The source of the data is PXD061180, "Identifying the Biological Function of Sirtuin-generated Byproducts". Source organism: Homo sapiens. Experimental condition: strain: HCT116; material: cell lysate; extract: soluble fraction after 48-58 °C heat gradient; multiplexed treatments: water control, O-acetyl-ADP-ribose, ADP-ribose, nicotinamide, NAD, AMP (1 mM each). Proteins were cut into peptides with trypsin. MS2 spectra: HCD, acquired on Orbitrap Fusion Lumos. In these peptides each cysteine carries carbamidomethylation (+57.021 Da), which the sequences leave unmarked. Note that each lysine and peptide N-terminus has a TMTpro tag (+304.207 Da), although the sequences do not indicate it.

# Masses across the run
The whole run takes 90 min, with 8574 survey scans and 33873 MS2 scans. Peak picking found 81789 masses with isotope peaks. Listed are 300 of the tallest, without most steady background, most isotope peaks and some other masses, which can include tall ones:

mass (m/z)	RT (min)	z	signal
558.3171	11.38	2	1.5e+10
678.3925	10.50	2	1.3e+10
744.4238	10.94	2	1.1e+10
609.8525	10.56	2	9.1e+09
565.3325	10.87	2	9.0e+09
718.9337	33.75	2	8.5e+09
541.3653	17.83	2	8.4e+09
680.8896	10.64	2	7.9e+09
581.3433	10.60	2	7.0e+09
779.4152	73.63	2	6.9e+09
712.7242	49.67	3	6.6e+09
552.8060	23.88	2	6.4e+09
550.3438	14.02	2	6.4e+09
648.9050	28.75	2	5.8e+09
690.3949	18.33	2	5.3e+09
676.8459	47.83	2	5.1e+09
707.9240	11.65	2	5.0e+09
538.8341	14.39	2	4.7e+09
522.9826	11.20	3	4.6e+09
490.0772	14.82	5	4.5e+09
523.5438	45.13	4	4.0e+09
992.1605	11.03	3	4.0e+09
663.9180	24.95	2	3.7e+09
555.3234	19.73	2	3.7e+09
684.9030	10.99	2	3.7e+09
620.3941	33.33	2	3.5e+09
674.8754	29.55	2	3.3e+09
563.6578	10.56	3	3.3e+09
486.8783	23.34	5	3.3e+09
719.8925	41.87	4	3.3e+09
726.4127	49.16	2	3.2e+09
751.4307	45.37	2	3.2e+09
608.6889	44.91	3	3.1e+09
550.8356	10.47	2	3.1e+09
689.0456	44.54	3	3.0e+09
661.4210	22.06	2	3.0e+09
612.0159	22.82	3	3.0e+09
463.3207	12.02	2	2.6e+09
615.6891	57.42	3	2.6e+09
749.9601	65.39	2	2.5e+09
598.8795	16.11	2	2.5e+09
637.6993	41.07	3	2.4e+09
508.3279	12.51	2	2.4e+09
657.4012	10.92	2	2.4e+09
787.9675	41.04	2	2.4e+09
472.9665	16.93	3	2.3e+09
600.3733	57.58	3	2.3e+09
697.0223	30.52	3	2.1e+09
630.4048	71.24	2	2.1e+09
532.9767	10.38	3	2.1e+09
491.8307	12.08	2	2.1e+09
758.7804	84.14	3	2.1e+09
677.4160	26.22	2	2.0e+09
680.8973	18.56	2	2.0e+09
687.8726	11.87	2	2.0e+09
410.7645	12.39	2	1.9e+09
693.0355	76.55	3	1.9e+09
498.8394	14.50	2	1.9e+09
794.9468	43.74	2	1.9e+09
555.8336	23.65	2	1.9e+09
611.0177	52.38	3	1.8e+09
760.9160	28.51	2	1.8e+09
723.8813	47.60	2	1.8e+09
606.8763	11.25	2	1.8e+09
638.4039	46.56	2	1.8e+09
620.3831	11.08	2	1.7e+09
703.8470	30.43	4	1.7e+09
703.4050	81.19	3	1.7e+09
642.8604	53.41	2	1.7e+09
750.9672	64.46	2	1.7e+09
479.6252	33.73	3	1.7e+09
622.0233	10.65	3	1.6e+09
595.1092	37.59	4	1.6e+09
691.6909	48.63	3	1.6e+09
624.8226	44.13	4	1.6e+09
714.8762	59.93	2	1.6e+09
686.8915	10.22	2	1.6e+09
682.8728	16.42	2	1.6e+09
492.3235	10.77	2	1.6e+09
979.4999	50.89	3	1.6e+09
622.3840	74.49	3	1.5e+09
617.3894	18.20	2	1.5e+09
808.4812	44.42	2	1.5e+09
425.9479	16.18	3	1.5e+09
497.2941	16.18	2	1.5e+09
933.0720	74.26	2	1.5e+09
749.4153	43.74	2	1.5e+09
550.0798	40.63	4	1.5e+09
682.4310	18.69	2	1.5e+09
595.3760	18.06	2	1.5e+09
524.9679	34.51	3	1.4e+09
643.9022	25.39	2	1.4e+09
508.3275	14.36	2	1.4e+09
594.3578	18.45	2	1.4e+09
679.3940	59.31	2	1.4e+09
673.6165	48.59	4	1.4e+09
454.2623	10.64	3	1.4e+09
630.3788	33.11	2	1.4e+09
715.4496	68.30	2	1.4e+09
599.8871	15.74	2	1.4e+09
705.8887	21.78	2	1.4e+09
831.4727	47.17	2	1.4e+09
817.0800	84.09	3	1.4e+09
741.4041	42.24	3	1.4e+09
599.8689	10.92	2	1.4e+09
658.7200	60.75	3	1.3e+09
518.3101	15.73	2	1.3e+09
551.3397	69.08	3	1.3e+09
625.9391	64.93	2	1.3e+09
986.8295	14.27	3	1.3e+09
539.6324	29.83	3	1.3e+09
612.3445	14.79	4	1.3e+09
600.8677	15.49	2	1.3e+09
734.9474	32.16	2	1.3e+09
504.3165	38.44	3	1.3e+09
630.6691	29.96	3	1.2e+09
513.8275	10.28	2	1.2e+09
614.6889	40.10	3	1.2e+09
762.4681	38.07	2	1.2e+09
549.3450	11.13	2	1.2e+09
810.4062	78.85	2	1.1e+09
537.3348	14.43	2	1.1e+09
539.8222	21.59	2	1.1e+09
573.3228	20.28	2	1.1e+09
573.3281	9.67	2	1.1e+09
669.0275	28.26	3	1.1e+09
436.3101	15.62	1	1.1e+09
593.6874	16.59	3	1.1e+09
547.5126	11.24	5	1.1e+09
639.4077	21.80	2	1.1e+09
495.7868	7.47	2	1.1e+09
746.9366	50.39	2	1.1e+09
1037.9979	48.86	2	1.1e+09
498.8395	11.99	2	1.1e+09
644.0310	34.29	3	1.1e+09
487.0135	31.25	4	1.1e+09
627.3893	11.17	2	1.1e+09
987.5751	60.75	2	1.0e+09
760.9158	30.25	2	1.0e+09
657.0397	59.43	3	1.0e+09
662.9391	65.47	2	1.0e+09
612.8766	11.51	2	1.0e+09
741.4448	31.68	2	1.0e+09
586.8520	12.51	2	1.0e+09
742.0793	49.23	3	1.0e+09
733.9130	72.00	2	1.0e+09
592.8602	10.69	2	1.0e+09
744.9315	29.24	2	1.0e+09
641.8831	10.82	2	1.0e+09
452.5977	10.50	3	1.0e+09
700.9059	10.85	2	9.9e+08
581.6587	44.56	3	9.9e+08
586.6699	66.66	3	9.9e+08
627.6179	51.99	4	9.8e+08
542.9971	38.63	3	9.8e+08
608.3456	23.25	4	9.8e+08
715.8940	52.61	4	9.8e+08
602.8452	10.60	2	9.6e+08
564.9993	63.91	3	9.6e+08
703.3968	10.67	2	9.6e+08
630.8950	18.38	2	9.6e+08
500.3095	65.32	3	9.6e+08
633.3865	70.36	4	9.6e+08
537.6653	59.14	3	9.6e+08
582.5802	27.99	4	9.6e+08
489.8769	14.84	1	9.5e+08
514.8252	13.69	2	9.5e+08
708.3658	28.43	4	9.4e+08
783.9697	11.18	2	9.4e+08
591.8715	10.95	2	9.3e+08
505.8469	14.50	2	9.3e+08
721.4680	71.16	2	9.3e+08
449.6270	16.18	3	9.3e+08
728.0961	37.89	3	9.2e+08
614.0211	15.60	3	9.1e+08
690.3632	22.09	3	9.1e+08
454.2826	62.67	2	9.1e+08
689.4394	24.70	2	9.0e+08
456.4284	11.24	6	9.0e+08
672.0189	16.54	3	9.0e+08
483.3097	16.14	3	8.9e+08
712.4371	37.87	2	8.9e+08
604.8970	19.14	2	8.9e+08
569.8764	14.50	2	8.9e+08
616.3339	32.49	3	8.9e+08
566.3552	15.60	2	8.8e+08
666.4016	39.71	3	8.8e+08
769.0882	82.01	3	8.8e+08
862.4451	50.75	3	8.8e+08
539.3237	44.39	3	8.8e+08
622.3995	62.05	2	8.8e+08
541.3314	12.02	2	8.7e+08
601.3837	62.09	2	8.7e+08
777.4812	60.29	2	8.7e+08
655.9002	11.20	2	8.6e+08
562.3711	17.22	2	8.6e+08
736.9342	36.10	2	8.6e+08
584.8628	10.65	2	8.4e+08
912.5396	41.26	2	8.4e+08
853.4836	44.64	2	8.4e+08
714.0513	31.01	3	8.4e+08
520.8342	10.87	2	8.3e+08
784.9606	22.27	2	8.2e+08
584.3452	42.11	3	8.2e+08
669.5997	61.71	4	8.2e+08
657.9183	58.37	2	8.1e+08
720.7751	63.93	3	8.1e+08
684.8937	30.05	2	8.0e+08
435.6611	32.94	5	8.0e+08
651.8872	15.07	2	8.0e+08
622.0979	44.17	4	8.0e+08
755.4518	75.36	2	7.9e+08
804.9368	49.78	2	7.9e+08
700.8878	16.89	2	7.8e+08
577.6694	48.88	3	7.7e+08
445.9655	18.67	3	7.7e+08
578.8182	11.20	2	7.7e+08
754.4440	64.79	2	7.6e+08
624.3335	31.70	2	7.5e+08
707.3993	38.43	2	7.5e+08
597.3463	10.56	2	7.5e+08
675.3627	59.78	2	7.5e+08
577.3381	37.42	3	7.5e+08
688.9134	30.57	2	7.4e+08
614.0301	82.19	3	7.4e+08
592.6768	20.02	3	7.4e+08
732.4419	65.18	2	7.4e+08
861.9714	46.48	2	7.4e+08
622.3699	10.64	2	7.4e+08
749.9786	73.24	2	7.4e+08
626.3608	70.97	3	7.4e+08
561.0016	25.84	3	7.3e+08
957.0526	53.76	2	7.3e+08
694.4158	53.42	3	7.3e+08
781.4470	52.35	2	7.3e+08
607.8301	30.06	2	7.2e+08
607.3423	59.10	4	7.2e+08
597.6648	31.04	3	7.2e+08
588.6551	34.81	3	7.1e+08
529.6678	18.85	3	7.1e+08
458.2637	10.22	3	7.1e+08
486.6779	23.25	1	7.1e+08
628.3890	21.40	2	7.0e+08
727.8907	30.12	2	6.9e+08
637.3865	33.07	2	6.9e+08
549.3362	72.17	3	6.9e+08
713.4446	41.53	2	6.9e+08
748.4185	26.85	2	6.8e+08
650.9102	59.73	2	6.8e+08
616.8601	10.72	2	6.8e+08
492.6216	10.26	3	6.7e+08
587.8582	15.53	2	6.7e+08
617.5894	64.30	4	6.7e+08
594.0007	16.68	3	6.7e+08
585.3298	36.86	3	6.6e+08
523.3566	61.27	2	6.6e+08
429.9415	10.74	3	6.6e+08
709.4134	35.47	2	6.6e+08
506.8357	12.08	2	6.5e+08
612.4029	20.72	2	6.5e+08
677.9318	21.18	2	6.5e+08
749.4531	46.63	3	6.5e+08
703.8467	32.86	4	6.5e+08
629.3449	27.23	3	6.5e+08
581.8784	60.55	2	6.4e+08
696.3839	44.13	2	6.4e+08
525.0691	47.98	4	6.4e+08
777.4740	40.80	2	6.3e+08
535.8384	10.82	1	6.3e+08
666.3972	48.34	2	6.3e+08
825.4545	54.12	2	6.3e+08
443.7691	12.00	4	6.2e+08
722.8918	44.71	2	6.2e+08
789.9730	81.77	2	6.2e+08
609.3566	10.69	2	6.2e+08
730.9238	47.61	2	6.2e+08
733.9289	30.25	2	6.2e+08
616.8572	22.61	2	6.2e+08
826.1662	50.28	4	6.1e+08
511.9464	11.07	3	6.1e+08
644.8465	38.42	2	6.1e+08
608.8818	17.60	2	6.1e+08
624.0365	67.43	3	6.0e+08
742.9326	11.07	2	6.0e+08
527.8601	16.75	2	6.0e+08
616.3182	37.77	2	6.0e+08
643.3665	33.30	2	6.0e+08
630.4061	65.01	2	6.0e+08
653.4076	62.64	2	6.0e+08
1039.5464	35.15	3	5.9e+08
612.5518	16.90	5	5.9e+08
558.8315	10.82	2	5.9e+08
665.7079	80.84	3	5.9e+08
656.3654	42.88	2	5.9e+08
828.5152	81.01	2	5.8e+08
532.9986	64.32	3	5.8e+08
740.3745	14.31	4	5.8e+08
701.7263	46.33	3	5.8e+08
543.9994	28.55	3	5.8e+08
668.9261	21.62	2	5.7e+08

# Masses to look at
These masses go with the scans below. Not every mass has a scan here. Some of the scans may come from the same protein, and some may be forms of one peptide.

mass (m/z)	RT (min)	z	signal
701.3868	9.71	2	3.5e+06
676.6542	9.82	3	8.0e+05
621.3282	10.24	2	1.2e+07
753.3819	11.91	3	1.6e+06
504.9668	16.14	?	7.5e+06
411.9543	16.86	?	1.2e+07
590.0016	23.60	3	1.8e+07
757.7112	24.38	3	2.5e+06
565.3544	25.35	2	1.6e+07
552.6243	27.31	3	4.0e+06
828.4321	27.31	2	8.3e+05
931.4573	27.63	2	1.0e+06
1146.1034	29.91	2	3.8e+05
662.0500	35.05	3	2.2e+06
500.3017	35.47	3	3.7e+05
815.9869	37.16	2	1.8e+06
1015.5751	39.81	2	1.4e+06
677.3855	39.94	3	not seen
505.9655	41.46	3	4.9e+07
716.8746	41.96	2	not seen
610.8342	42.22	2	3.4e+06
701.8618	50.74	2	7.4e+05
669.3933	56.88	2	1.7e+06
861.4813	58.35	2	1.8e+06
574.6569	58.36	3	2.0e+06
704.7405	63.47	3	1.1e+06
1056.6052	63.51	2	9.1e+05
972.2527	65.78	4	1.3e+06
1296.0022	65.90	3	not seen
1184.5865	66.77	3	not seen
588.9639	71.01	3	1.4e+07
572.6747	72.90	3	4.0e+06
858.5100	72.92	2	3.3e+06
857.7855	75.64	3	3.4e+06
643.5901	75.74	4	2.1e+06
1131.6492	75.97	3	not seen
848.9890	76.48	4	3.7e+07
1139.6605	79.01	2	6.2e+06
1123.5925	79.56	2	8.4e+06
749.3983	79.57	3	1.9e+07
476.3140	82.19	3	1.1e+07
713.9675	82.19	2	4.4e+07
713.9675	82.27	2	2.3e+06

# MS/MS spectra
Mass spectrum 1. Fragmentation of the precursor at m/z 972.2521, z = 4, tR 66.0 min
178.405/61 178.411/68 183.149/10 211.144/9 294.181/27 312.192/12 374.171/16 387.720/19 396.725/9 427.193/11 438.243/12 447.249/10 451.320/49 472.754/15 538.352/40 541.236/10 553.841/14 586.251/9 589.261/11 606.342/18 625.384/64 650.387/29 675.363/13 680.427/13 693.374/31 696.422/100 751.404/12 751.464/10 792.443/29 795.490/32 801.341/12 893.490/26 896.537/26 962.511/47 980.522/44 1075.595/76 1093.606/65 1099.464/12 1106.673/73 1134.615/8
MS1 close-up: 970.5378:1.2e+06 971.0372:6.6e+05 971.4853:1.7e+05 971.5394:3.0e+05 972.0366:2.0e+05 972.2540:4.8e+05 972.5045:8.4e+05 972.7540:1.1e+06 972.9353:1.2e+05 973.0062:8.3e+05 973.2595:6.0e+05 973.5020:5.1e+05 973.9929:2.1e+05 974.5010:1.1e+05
Assignments: y1 451.32, y2 538.35, y3 625.38, y4 696.42, y5 795.49, y6 896.54, y8 1106.67, y8++ 553.84, b3 606.34, b4 693.37, b5 792.44, b6 893.49, b7 980.52, b8 1093.61, b4-H2O 675.36, b7-H2O 962.51, b8-H2O 1075.60, internal-LP-CO 183.15, internal-LP 211.14, internal-PLT-H2O 294.18, internal-PLT 312.19, internal-PFE 374.17, internal-PSQN 427.19, internal-PSQNN 541.24, internal-PDPFE 586.25, internal-PFESQ 589.26
Best candidate: TAESVTSLPSQNNGTTSPDPFESQPLTVASSK
Certainty: 90%

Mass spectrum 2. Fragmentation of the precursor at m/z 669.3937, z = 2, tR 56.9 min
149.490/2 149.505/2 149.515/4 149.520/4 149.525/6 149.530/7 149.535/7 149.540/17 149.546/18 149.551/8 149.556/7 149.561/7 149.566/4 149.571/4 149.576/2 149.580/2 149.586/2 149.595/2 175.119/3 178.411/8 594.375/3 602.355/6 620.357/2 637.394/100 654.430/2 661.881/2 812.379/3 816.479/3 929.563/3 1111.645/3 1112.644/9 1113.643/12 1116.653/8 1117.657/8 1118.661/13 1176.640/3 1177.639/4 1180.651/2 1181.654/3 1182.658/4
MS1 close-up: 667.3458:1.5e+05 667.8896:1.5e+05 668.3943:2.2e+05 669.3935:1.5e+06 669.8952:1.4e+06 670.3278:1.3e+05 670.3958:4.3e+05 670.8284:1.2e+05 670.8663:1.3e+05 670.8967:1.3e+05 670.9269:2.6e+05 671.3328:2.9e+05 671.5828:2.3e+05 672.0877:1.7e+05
Assignments: y1 175.12, b3 620.36, y6-CH4SO 654.43, b3-H2O 602.36, b5-CH4SO 816.48, b6-CH4SO 929.56, precursor-CH4SO++ 637.39
Best candidate: SVEM(ox)LILGR
Certainty: 90%

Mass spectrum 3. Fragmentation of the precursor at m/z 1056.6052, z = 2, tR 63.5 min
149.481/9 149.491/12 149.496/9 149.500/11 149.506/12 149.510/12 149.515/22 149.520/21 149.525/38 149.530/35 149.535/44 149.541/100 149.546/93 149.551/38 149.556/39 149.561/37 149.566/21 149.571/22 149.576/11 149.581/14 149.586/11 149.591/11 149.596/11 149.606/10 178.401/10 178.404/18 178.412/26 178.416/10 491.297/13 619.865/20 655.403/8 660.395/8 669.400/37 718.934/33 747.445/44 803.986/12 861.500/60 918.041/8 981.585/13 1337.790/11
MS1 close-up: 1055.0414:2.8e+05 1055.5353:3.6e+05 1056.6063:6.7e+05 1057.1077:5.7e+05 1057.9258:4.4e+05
Assignments: b3 981.59, b7 1337.79, b7++ 669.40, b8++ 718.93, b9++ 747.45, b10++ 803.99, b11++ 861.50, b12++ 918.04, b7-H2O++ 660.40
Best candidate: KEDVGTVVGIDLGTT
Certainty: 99%

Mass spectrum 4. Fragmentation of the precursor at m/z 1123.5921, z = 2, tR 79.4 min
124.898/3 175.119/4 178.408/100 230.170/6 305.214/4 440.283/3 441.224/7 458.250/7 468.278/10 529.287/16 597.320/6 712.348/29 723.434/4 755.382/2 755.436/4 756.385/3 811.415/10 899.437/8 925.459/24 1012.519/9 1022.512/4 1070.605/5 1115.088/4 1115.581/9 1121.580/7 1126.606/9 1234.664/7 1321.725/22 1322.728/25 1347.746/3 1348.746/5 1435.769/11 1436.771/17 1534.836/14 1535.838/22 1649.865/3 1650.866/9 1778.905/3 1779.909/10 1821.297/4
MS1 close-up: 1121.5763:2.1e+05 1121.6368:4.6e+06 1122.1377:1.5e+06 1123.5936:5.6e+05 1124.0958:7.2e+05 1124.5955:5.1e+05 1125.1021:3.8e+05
Assignments: y1 175.12, y3 458.25, y4 529.29, y6 755.38, y8 899.44, y9 1012.52, y12 1321.73, y13 1435.77, y14 1534.84, y15 1649.87, y16 1778.91, b1 468.28, b2 597.32, b3 712.35, b4 811.42, b5 925.46, b6 1022.51, b7 1121.58, b8 1234.66, b9 1347.75, y3-NH3 441.22, a1 440.28, precursor-NH3++ 1115.09, intact tag 305.21, precursor-NH3++ M+1 1115.58, y12 M+1 1322.73, y13 M+1 1436.77, y14 M+1 1535.84
Best candidate: YEDVNPVLLSGPEAPWR
Certainty: 99%

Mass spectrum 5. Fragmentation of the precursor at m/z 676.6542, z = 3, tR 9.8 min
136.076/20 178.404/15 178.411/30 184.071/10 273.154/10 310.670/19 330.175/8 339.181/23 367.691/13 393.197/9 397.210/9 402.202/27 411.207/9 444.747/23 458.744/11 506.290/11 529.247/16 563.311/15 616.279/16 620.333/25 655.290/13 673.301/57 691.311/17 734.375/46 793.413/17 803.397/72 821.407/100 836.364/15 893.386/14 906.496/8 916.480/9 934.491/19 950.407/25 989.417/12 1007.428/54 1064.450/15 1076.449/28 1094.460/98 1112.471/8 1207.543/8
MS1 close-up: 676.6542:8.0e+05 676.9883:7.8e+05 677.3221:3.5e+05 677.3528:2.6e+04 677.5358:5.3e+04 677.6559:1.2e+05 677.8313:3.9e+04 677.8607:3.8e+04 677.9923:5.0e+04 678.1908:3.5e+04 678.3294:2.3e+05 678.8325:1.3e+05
Assignments: y7 529.25, y8 616.28, y9 673.30, y10 836.36, y11 893.39, y12 950.41, y13 1007.43, y14 1094.46, y15 1207.54, b3 506.29, b4 563.31, b5 620.33, b7 734.38, b8 821.41, b9 934.49, y9-H2O 655.29, y13-H2O 989.42, y14-H2O 1076.45, b8-H2O 803.40, b9-H2O 916.48, a8 793.41, a9 906.50, internal-GGS(-h2o) 184.07, immonium Y 136.08
Best candidate: GGSGGGGSISGGGYGSGGGS(-h2o)GGR
Certainty: 75%

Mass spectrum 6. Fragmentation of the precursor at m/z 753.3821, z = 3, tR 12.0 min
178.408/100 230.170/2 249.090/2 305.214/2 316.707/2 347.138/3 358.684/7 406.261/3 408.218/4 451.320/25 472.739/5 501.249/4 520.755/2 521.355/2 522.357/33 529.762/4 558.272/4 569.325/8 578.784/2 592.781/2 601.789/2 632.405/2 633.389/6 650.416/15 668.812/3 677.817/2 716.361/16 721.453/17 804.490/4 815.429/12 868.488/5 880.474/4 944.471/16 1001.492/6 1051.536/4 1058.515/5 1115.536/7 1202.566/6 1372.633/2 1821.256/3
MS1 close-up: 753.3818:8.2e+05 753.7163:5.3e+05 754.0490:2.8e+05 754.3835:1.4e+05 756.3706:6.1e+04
Assignments: no assignments
Best candidate: no peptide assigned

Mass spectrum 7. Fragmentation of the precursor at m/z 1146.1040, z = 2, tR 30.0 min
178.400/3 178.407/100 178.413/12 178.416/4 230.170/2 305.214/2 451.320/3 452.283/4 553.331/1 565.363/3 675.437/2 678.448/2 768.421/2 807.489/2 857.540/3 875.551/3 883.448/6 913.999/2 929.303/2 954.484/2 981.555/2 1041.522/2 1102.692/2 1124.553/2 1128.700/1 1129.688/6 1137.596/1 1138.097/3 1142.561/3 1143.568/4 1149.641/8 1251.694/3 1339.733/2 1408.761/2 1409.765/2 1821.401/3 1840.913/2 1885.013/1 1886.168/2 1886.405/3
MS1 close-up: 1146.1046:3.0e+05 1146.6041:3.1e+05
Assignments: y1 451.32, y2 565.36, y3 678.45, y4 807.49, y6 981.56, y8 1149.64, y11 1408.76, b1 452.28, b2 553.33, b4 768.42, b5 883.45, b6 954.48, b7 1041.52, b8 1142.56, b8-H2O 1124.55, precursor-NH3++ 1137.60, intact tag 305.21, precursor-NH3++ M+1 1138.10, b8 M+1 1143.57, y11 M+1 1409.77
Best candidate: FTSQDASTPASSELNK
Certainty: 99%

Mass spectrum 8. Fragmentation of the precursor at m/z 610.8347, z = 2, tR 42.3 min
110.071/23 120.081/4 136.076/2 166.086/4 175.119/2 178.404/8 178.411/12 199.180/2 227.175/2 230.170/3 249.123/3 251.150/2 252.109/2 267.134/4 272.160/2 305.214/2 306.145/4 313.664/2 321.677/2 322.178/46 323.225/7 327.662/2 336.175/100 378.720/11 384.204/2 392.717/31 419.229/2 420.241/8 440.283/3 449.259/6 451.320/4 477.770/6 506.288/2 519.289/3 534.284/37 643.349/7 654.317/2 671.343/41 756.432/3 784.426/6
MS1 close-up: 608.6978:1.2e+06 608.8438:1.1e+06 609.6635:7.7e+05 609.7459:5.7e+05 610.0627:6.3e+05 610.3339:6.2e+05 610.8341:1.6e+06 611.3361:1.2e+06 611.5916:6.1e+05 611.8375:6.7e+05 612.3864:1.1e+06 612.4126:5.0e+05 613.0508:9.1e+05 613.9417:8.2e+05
Assignments: y1 166.09, y2 267.13, b1 420.24, b2 534.28, b3 671.34, b4 784.43, b4++ 392.72, b5++ 449.26, b6++ 477.77, y2-H2O 249.12, y3-H2O 306.15, y4-H2O 419.23, b3-NH3 654.32, b4-NH3++ 384.20, b7-H2O++ 519.29, a2 506.29, a3 643.35, a4 756.43, internal-LL-CO 199.18, internal-LL 227.18, internal-HL 251.15, internal-NH 252.11, internal-LGT 272.16, immonium H 110.07, immonium F 120.08, intact tag 305.21
Best candidate: DNHLLGTF
Certainty: 99%

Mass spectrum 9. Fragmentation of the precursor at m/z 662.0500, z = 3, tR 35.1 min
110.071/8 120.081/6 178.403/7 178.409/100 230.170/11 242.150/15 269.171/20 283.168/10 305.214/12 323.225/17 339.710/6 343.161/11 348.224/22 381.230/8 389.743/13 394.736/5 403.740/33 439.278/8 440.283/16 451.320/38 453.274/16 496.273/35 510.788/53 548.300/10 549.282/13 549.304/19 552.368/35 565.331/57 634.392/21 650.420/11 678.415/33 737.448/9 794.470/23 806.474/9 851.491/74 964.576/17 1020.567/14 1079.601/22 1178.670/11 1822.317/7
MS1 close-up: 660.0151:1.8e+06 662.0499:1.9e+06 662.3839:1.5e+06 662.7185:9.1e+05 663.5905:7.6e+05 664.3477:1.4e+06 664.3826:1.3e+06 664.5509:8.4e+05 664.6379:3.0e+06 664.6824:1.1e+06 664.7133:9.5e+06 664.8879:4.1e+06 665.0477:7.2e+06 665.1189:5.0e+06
Assignments: y1 451.32, y2 552.37, y4 737.45, y5 794.47, y6 851.49, y7 964.58, y8 1079.60, y9 1178.67, b2 565.33, b3 678.42, b4 806.47, b6 1020.57, a3 650.42, internal-IQ 242.15, internal-QVD 343.16, intact tag 305.21
Best candidate: PYIQVDIGGGQTK
Certainty: 99%

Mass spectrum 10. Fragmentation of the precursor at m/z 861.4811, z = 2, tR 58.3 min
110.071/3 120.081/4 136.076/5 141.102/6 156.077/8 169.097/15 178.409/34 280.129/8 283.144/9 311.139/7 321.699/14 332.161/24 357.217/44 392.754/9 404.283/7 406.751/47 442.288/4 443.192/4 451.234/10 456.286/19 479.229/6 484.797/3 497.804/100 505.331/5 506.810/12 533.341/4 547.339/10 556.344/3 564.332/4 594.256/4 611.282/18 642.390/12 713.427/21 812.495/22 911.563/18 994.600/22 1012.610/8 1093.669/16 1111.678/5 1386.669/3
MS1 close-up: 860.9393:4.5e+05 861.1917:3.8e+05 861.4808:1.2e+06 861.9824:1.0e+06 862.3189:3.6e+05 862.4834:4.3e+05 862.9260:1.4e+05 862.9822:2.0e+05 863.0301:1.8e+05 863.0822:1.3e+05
Assignments: y2 280.13, y3 443.19, y5 611.28, b1 404.28, b2 505.33, b3 642.39, b4 713.43, b5 812.50, b6 911.56, b6++ 456.29, b7 1012.61, b7++ 506.81, b8 1111.68, b8++ 556.34, y5-NH3 594.26, b7-H2O 994.60, b7-H2O++ 497.80, b8-H2O 1093.67, b8-H2O++ 547.34, internal-PA-CO 141.10, internal-PA 169.10, internal-YF-CO 283.14, internal-YF 311.14, internal-PAY 332.16, internal-PAYF 479.23, immonium H 110.07, immonium F 120.08, immonium Y 136.08
Best candidate: VTHAVVTVPAYFN
Certainty: 99%

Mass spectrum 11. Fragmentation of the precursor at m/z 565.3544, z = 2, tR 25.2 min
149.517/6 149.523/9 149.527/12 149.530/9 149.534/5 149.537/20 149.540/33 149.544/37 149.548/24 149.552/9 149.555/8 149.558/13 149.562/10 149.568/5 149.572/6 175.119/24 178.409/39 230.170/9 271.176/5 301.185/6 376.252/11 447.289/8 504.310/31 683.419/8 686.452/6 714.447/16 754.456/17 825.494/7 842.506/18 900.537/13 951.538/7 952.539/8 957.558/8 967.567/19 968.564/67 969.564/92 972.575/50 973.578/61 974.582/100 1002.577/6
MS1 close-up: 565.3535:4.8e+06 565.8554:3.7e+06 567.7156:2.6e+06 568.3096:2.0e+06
Assignments: y1 175.12, y6 683.42, y7 754.46, b1 376.25, b2 447.29, b3 504.31, b5 714.45, b6 842.51, y2-NH3 271.18, a5 686.45
Best candidate: AAGPLQLR
Certainty: 99%

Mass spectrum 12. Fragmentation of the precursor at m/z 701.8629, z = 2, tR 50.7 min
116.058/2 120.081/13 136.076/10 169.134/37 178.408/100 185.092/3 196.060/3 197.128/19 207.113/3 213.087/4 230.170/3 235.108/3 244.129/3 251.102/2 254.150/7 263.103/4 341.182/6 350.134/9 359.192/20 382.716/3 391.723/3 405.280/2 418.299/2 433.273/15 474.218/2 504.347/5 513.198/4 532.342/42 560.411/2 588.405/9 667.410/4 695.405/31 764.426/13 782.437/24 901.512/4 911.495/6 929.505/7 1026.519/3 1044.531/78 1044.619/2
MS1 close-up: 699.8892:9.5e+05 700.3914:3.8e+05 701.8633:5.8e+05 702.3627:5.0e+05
Assignments: y4 359.19, y5 474.22, b2 433.27, b3 532.34, b4 695.41, b5 782.44, b6 929.51, b7 1044.53, y3-H2O 244.13, y4-H2O 341.18, b5-H2O 764.43, b6-H2O 911.50, b7-H2O 1026.52, a2 405.28, a3 504.35, a4 667.41, a6 901.51, internal-PV-CO 169.13, internal-DP-CO 185.09, internal-PV 197.13, internal-SF-CO 207.11, internal-DP 213.09, internal-SF 235.11, internal-YS 251.10, internal-PVG 254.15, internal-FD 263.10, internal-SFD 350.13, internal-YSFD 513.20, immonium F 120.08, immonium Y 136.08
Best candidate: GAVYSFDPVGS
Certainty: 99%

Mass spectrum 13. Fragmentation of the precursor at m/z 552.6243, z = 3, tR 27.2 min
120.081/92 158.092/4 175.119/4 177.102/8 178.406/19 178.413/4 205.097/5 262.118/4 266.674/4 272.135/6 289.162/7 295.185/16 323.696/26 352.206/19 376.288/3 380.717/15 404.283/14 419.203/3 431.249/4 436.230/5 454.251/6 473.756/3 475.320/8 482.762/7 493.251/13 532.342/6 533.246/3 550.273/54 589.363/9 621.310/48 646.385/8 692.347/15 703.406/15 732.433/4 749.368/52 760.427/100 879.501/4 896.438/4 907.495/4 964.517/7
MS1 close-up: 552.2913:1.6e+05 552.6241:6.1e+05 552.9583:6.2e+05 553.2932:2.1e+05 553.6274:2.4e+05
Assignments: y1 175.12, y3 289.16, y4 436.23, y5 493.25, y6 550.27, y7 621.31, y8 692.35, y9 749.37, y10 896.44, b1 404.28, b2 475.32, b3 532.34, b4 589.36, b5 646.39, b6 703.41, b7 760.43, b8 907.50, b9 964.52, y1-NH3 158.09, y3-NH3 272.14, y4-NH3 419.20, y6-NH3 533.25, a1 376.29, a7 732.43, a8 879.50, internal-GF-CO 177.10, internal-GF 205.10, internal-GGF 262.12, immonium F 120.08
Best candidate: VAGGGGGFGAAGGFGGR
Certainty: 99%

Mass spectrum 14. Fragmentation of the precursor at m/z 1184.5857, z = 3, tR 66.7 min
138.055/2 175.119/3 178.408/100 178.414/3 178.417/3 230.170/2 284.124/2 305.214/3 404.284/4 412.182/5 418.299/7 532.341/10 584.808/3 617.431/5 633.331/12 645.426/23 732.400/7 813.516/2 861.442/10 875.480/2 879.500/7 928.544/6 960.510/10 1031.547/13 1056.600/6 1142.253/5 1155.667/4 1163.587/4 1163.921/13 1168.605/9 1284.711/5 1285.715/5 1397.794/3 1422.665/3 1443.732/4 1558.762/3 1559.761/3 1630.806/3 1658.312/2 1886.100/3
Assignments: y1 175.12, y6 633.33, y7 732.40, y8 861.44, y9 960.51, y10 1031.55, y11 1168.61, y11++ 584.81, y13 1443.73, y14 1558.76, b1 418.30, b2 532.34, b3 645.43, b5 813.52, b6 928.54, b7 1056.60, b8 1155.67, b9 1284.71, b10 1397.79, a3 617.43, internal-PAD 284.12, internal-PADQ 412.18, intact tag 305.21, b9 M+1 1285.72, y14 M+1 1559.76
Best candidate: LNIPADQVELSM(ox)GM(ox)SADFQHAVEVGSTNVR
Certainty: 99%

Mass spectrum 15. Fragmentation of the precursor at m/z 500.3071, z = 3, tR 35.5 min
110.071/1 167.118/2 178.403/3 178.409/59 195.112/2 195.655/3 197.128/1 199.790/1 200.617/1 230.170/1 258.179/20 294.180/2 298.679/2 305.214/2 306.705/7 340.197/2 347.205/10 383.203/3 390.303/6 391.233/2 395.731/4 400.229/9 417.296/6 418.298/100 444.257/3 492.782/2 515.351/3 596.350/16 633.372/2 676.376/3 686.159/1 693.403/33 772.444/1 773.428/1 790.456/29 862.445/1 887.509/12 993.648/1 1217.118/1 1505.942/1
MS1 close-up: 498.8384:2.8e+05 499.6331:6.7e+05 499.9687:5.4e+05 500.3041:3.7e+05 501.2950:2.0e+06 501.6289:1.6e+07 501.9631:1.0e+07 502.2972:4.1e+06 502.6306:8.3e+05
Assignments: y4 400.23, y4++ 200.62, y6 596.35, y6++ 298.68, y7 693.40, y7++ 347.21, y8 790.46, y8++ 395.73, y9 887.51, y9++ 444.26, y10++ 492.78, b1 418.30, b2 515.35, y4-NH3 383.20, y7-NH3 676.38, y8-NH3 773.43, a1 390.30, internal-PP-CO 167.12, internal-PP 195.11, internal-PV 197.13, internal-PPV 294.18, internal-PPPV 391.23, intact tag 305.21
Best candidate: IPPPPPPVPAGR
Certainty: 99%

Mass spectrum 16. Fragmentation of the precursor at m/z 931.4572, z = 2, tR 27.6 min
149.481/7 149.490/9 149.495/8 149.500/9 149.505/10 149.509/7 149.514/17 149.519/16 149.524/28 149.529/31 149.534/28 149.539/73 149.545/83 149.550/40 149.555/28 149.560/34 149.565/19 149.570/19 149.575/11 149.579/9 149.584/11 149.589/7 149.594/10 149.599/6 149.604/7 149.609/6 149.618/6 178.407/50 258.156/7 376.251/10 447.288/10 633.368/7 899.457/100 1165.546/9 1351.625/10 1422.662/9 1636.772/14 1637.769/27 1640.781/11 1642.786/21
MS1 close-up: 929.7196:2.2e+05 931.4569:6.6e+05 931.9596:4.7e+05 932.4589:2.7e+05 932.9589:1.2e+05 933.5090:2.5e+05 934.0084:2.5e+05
Assignments: no assignments
Best candidate: no reliable match

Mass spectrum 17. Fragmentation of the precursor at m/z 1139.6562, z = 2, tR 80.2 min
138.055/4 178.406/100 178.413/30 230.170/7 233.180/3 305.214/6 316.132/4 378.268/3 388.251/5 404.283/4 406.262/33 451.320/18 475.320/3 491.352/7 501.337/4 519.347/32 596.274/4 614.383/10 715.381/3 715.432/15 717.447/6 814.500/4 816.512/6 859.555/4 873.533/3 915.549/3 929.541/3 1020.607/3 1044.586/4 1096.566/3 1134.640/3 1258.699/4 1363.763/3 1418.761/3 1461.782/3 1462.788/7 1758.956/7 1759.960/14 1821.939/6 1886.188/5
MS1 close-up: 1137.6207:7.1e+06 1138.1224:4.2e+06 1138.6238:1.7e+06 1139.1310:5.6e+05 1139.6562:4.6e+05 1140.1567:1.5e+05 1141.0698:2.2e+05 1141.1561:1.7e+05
Assignments: no assignments
Best candidate: no peptide assigned

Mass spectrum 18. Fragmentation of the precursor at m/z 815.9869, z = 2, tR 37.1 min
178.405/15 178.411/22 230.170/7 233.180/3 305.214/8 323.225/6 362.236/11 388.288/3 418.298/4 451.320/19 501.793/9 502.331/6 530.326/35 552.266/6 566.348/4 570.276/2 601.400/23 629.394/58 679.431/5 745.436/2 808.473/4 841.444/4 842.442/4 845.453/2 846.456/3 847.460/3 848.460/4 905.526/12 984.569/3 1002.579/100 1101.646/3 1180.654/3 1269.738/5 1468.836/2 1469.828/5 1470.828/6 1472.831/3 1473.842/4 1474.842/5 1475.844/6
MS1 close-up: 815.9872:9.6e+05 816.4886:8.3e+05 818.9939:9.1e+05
Assignments: y1 451.32, y2 566.35, y3 679.43, y4 808.47, y5 905.53, y6 1002.58, y6++ 501.79, y7 1101.65, y9 1269.74, b1 362.24, b3 530.33, b4 629.39, b9 1180.65, y6-H2O 984.57, a3 502.33, a4 601.40, internal-PPELD 552.27, intact tag 305.21
Best candidate: GPAVPPELDK
Certainty: 99%

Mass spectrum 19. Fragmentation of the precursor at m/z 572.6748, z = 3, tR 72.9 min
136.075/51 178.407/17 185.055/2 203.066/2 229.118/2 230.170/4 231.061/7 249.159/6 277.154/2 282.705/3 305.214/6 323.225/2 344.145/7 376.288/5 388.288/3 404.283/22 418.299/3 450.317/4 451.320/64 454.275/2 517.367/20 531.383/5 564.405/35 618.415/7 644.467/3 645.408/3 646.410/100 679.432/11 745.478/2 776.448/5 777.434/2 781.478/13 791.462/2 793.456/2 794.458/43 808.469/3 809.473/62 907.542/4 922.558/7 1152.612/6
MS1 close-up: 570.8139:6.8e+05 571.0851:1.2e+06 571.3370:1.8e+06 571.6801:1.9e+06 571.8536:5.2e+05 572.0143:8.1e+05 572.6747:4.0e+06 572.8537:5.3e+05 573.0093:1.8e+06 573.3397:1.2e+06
Assignments: y1 451.32, y2 564.41, y2++ 282.71, y3 679.43, y4 794.46, y5 907.54, y5++ 454.28, b1 404.28, b2 517.37, b3 646.41, b4 809.47, b5 922.56, b7 1152.61, y4-H2O 776.45, y4-NH3 777.43, b4-H2O 791.46, a1 376.29, a3 618.42, a4 781.48, internal-N(deam)D-CO 203.07, internal-LN(deam) 229.12, internal-N(deam)D 231.06, internal-YL-CO 249.16, internal-YL 277.15, internal-LN(deam)D 344.15, immonium Y 136.08, intact tag 305.21
Best candidate: VLEYLN(deam)DLK
Certainty: 99%

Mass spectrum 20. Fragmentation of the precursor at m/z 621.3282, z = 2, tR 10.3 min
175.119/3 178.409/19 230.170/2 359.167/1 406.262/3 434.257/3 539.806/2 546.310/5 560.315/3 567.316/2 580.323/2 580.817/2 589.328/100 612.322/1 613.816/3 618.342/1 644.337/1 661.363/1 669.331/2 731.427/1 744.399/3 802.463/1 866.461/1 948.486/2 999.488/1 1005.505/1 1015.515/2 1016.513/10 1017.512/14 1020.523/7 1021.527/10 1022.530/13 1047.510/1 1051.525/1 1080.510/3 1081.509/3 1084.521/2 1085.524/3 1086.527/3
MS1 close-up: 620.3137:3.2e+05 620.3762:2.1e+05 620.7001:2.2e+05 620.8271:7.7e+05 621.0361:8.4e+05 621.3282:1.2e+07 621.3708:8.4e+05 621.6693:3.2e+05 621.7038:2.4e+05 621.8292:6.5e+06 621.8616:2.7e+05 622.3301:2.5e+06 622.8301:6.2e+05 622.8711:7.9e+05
Assignments: y1 175.12, y5 560.32, y6 661.36, b1 434.26, b5 866.46, y3-NH3 359.17, y6-NH3 644.34, y7-CH4SO 744.40, b3-CH4SO 618.34, b4-CH4SO 731.43, b5-CH4SO 802.46, a1 406.26, precursor-CH4SO++ 589.33, precursor-H2O++ 612.32
Best candidate: EM(ox)TLASNR
Certainty: 90%

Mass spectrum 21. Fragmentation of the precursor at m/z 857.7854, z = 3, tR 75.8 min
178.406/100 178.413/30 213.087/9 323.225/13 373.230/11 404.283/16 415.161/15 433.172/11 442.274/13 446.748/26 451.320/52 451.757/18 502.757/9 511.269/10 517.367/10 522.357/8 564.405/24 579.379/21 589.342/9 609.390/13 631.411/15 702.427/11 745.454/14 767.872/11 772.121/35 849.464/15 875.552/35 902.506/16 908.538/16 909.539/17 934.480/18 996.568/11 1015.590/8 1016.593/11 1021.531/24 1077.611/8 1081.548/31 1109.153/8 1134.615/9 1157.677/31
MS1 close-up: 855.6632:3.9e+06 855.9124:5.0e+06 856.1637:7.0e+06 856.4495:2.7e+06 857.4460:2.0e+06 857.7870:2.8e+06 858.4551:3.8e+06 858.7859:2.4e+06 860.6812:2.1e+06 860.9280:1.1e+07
Assignments: y1 451.32, y2 564.41, y5 875.55, b1 442.27, b2 589.34, b3 702.43, b5 902.51, b5++ 451.76, b6 1015.59
Best candidate: HFLAELCENDYPDVLK
Certainty: 99%

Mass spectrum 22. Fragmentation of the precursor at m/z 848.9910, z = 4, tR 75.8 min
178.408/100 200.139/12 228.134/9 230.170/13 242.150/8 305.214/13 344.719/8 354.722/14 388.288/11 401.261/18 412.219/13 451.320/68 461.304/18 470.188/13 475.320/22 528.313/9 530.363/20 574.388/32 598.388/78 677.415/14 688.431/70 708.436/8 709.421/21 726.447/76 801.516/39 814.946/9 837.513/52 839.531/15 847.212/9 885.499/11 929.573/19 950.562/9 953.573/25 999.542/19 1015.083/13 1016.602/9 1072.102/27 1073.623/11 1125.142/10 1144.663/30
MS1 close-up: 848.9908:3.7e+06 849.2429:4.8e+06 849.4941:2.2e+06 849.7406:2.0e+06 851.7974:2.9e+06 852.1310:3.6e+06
Assignments: y1 451.32, y2 598.39, y3 726.45, y4 839.53, y5 953.57, y14++ 1125.14, b2 475.32, b3 574.39, b4 688.43, b5 801.52, b6 929.57, b7 1016.60, b8 1073.62, b9 1144.66, b11++ 837.51, b13++ 950.56, b14++ 1015.08, b15++ 1072.10, y3-H2O 708.44, y3-NH3 709.42, internal-NL-CO 200.14, internal-NL 228.13, internal-LQ 242.15, internal-NPSL 412.22, internal-PEEN 470.19, internal-PK 530.36, internal-PKPEE 885.50, internal-PKPEEN 999.54, intact tag 305.21
Best candidate: GLVNLQSGAPKPEENPSLNIQFK
Certainty: 99%

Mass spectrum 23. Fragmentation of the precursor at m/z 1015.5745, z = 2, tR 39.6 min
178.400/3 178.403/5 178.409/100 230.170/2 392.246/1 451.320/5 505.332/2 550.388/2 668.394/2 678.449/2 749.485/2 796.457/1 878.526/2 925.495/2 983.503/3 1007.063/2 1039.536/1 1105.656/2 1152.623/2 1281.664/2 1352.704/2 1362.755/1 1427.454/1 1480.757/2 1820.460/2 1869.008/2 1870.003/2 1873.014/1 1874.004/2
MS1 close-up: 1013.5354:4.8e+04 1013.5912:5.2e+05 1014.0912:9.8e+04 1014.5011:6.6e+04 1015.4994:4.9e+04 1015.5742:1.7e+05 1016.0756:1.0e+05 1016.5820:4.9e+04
Assignments: y1 451.32, y2 550.39, y3 678.45, y4 749.49, y5 878.53, y7 1105.66, y9 1362.76, b1 392.25, b2 505.33, b3 668.39, b4 796.46, b5 925.50, b6 1039.54, b7 1152.62, b8 1281.66, b9 1352.70, b10 1480.76, precursor-NH3++ 1007.06
Best candidate: SLYQENLEAQVK
Certainty: 99%

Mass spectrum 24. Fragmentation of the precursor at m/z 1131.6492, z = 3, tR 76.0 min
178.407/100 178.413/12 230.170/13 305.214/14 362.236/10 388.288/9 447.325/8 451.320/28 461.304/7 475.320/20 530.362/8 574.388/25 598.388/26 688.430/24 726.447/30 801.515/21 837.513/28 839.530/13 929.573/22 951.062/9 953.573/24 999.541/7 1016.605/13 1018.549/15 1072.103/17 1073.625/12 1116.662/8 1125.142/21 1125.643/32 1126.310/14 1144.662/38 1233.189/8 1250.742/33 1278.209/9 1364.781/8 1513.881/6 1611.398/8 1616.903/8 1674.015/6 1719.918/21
The same neutral mass as scan 22, at another charge and at about the same time. Shared peaks include that scan's b11++, b15++, y1, y2, y3, y4, y5 and y14++.
Assignments: y1 451.32, y2 598.39, y3 726.45, y4 839.53, y5 953.57, y8 1250.74, y9 1364.78, y12 1719.92, y14++ 1125.14, b1 362.24, b2 475.32, b3 574.39, b4 688.43, b5 801.52, b6 929.57, b7 1016.61, b8 1073.63, b9 1144.66, b11 1674.02, b11++ 837.51, b15++ 1072.10, a2 447.33, a9 1116.66, precursor-H2O+++ 1125.64, internal-PK 530.36, internal-PKPEEN 999.54, intact tag 305.21
Best candidate: GLVNLQSGAPKPEENPSLNIQFK
Certainty: 99%

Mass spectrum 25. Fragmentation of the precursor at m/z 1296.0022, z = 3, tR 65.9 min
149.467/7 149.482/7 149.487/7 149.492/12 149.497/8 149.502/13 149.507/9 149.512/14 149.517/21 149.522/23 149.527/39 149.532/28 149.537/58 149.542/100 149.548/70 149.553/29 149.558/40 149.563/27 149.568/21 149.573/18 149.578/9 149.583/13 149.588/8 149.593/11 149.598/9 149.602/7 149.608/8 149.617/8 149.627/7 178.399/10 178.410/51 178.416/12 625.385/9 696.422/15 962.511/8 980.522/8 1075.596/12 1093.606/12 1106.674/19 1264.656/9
Same neutral mass as scan 1, in a different charge state and at about the same time. Shared peaks include scan 1's b7, b8, y3, y4 and y8.
Assignments: y3 625.39, y4 696.42, y8 1106.67, b7 980.52, b8 1093.61, b7-H2O 962.51, b8-H2O 1075.60
Best candidate: TAESVTSLPSQNNGTTSPDPFESQPLTVASSK
Certainty: 60%

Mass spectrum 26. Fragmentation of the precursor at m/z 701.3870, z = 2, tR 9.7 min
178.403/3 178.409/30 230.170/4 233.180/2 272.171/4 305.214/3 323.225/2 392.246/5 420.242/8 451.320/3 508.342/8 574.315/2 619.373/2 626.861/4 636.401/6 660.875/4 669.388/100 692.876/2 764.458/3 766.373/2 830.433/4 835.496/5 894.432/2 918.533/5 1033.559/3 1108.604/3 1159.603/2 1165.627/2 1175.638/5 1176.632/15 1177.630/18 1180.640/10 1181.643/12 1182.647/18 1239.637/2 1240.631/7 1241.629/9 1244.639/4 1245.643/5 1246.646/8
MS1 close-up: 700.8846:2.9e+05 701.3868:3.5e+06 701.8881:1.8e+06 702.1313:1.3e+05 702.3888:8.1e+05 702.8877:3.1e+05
Assignments: y1 451.32, y2 508.34, y3 636.40, y4 764.46, y5 835.50, b1 420.24, b4 766.37, b5 894.43, y3-NH3 619.37, y6-CH4SO 918.53, b3-CH4SO 574.32, b5-CH4SO 830.43, a1 392.25, precursor-CH4SO++ 669.39, precursor-NH3++ 692.88, intact tag 305.21
Best candidate: DM(ox)AQQGK
Certainty: 90%

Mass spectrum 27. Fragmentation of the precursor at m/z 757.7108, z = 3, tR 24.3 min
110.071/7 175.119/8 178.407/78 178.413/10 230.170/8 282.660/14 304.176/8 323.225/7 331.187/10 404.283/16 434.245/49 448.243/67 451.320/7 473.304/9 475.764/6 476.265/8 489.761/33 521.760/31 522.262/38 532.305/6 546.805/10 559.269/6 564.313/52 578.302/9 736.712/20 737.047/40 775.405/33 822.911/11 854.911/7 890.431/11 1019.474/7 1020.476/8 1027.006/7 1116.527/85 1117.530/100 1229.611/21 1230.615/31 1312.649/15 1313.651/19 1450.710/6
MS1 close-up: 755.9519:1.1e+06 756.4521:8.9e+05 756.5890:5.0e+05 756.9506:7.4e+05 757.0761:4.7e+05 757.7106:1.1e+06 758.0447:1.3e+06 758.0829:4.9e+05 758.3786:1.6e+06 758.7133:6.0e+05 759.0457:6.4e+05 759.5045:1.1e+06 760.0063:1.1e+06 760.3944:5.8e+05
Assignments: y1 175.12, y8 775.41, y9 890.43, y10 1019.47, y11 1116.53, y12 1229.61, b1 404.28, b2 564.31, b5++ 448.24, b6++ 521.76, b7++ 578.30, y13-CH4SO 1312.65, immonium H 110.07, b6++ M+1 522.26, y10 M+1 1020.48, y11 M+1 1117.53, y12 M+1 1230.62, y13-CH4SO M+1 1313.65
Best candidate: VCPPHM(ox)LPEDGANLSSAR
Certainty: 99%

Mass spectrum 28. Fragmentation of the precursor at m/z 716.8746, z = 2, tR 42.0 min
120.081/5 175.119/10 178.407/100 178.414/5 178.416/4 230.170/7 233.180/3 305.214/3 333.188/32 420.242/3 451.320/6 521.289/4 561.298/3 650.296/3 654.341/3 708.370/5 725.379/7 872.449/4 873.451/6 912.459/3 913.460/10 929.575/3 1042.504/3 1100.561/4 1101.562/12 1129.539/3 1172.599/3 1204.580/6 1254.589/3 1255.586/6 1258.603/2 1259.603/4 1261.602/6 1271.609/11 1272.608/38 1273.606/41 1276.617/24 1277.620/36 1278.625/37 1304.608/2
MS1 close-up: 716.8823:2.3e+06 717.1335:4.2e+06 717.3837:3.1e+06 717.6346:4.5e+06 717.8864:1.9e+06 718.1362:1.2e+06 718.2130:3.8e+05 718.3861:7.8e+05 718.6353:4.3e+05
Assignments: y1 175.12, y3 333.19, y5 561.30, y6 708.37, y8 912.46, b2 521.29, b4 725.38, b5 872.45, b7 1100.56, immonium F 120.08, intact tag 305.21
Best candidate: SEGFFLDASR
Certainty: 99%

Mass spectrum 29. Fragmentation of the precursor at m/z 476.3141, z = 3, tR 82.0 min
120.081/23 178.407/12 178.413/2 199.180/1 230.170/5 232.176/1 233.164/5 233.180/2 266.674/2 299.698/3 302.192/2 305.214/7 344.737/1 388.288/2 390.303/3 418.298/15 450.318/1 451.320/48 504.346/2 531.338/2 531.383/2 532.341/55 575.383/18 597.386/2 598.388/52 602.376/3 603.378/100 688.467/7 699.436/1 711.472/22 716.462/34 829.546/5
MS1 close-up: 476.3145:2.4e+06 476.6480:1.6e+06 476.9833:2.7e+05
Assignments: y1 451.32, y2 598.39, y2++ 299.70, y3 711.47, b1 418.30, b2 532.34, b3 603.38, b4 716.46, b5 829.55, b4-NH3 699.44, a1 390.30, a2 504.35, a3 575.38, a4 688.47, immonium F 120.08, intact tag 305.21
Best candidate: LNAILFK
Certainty: 99%

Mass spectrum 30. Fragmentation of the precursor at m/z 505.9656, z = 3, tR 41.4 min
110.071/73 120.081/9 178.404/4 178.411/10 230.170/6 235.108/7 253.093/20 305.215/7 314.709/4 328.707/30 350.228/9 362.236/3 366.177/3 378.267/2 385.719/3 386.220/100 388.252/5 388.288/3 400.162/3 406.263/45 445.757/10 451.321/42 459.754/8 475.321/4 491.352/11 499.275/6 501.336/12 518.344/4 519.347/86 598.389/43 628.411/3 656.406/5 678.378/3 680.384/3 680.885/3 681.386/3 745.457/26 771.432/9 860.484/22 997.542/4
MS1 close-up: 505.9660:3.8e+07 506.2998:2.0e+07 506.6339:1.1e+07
Assignments: y1 451.32, y2 598.39, y3 745.46, y4 860.48, y5 997.54, y5++ 499.28, b1 406.26, b2 519.35, b3 656.41, b3++ 328.71, b4 771.43, b4++ 386.22, b5++ 459.75, b2-H2O 501.34, a1 378.27, a2 491.35, a3 628.41, internal-HD 253.09, internal-IHD 366.18, internal-HDF 400.16, immonium H 110.07, immonium F 120.08, intact tag 305.22
Best candidate: TIHDFFK
Certainty: 99%

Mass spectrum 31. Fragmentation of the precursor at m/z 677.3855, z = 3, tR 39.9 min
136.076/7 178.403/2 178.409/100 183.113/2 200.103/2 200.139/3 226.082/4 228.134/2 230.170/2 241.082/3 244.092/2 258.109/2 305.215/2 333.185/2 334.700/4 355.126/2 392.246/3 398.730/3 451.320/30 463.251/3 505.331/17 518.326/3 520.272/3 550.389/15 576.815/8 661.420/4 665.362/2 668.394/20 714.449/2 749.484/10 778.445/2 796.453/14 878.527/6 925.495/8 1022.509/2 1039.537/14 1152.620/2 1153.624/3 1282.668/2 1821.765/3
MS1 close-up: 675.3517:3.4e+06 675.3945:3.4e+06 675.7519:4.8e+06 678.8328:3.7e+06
The same neutral mass as scan 23, at another charge and at about the same time. The peaks in common include that scan's b4, b5, b6, b7, y1, y2, y4 and y5.
Assignments: y1 451.32, y2 550.39, y4 749.48, y5 878.53, b1 392.25, b2 505.33, b3 668.39, b4 796.45, b5 925.50, b6 1039.54, b7 1152.62, y3-NH3 661.42, b4-H2O 778.45, b6-NH3 1022.51, internal-AQ 200.10, internal-NL-CO 200.14, internal-EN-H2O 226.08, internal-NL 228.13, internal-EN 244.09, internal-QE 258.11, immonium Y 136.08, intact tag 305.22, b7 M+1 1153.62
Best candidate: SLYQENLEAQVK
Certainty: 99%

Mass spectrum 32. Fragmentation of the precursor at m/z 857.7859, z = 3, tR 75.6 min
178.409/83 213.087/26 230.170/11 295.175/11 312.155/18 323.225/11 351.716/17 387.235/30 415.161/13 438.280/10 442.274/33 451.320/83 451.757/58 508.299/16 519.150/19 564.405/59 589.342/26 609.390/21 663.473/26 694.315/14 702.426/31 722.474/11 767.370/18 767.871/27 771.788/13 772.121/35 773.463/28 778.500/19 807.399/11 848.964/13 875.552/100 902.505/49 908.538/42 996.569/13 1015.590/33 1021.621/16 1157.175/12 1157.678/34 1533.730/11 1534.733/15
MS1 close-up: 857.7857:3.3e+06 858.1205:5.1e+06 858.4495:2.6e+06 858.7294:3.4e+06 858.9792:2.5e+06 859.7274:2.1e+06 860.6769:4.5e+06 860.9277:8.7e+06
The same precursor as scan 21 and at about the same time. Recurring here: that scan's b2, b3, b5, b5++, b6, y1, y2 and y5.
Assignments: y1 451.32, y2 564.41, y3 663.47, y4 778.50, y5 875.55, y5++ 438.28, b1 442.27, b2 589.34, b2++ 295.18, b3 702.43, b3++ 351.72, b4 773.46, b4++ 387.24, b5 902.51, b5++ 451.76, b6 1015.59, b6++ 508.30, b10 1533.73, b10++ 767.37, internal-PD 213.09, internal-PDV 312.16, internal-CEND 519.15, b10++ M+1 767.87, b10 M+1 1534.73
Best candidate: HFLAELCENDYPDVLK
Certainty: 99%

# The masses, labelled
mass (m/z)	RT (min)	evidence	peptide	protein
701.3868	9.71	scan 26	DM(ox)AQQGK	CLSPN
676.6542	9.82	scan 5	GGSGGGGSISGGGYGSGGGS(-h2o)GGR (uncertain)	KRT2 (or a close relative), a contaminant, if the peptide is right
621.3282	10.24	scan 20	EM(ox)TLASNR	VPS37B
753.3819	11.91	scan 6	unassigned	-
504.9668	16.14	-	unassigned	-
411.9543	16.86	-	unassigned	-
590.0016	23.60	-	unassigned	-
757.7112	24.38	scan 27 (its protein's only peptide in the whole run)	VCPPHM(ox)LPEDGANLSSAR	MFF (or a close relative) (rests on one peptide)
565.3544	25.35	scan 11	AAGPLQLR	PSMB1
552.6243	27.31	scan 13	VAGGGGGFGAAGGFGGR	KRT2 (or a close relative), a contaminant
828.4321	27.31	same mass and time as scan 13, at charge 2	VAGGGGGFGAAGGFGGR	KRT2 (or a close relative), a contaminant
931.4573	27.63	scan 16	unassigned	-
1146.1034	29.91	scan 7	FTSQDASTPASSELNK	CLSPN
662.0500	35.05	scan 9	PYIQVDIGGGQTK	HSPA5
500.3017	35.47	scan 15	IPPPPPPVPAGR	VPS37B
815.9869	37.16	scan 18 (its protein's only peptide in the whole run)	GPAVPPELDK	SPRY4 (rests on one peptide)
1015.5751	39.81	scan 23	SLYQENLEAQVK	CLSPN
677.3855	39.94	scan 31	SLYQENLEAQVK	CLSPN
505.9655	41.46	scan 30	TIHDFFK	CLSPN
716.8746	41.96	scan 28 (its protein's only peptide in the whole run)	SEGFFLDASR	FGFR1OP2 (rests on one peptide)
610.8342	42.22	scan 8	DNHLLGTF	HSPA5
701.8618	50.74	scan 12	GAVYSFDPVGS	PSMB1
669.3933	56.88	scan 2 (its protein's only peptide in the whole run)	SVEM(ox)LILGR	SLC2A14 (or a close relative) (rests on one peptide)
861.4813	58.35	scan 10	VTHAVVTVPAYFN	HSPA5
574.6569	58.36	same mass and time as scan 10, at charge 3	VTHAVVTVPAYFN	HSPA5
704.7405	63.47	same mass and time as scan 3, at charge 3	KEDVGTVVGIDLGTT	HSPA5
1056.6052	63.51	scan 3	KEDVGTVVGIDLGTT	HSPA5
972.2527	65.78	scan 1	TAESVTSLPSQNNGTTSPDPFESQPLTVASSK	EPN2
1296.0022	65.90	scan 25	TAESVTSLPSQNNGTTSPDPFESQPLTVASSK (uncertain)	EPN2, if the peptide is right
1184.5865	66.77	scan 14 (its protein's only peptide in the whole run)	LNIPADQVELSM(ox)GM(ox)SADFQHAVEVGSTNVR	PLPBP (rests on one peptide)
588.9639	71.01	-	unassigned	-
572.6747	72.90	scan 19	VLEYLN(deam)DLK	MINPP1
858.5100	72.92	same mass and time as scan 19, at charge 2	VLEYLN(deam)DLK	MINPP1
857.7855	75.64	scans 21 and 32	HFLAELCENDYPDVLK	DIAPH1
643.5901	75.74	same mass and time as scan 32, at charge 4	HFLAELCENDYPDVLK	DIAPH1
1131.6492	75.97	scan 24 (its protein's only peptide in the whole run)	GLVNLQSGAPKPEENPSLNIQFK	AP3M1 (rests on one peptide)
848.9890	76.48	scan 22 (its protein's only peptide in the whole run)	GLVNLQSGAPKPEENPSLNIQFK	AP3M1 (rests on one peptide)
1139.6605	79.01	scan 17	unassigned	-
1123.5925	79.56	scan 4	YEDVNPVLLSGPEAPWR	MINPP1
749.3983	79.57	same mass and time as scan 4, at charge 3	YEDVNPVLLSGPEAPWR	MINPP1
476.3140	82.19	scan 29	LNAILFK	DIAPH1
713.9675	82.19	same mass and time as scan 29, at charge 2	LNAILFK	DIAPH1
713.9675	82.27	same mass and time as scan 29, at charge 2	LNAILFK	DIAPH1

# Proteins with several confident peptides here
- Scans 3, 8, 9 and 10: 4 peptides of Endoplasmic reticulum chaperone BiP (HSPA5, P11021). These scans cover residues 24-38, 126-138, 165-177 and 475-482 of its 654 residues.
- Scans 4 and 19: 2 peptides of Multiple inositol polyphosphate phosphatase 1 (MINPP1, Q9UNW1). These scans cover residues 53-69 and 312-320 of its 487 residues.
- Scans 7, 23, 26, 30 and 31: 4 peptides of Claspin (CLSPN, Q9HAW4). These scans cover residues 118-129, 313-319, 948-963 and 1185-1191 of its 1339 residues.
- Scans 11 and 12: 2 peptides of Proteasome subunit beta type-1 (PSMB1, P20618). These scans cover residues 22-29 and 147-157 of its 241 residues.
- Scans 15 and 20: 2 peptides of Vacuolar protein sorting-associated protein 37B (VPS37B, Q9H9H4). These scans cover residues 46-53 and 207-218 of its 285 residues.
- Scans 21, 29 and 32: 2 peptides of Protein diaphanous homolog 1 (DIAPH1, O60610). These scans cover residues 937-943 and 1021-1036 of its 1272 residues.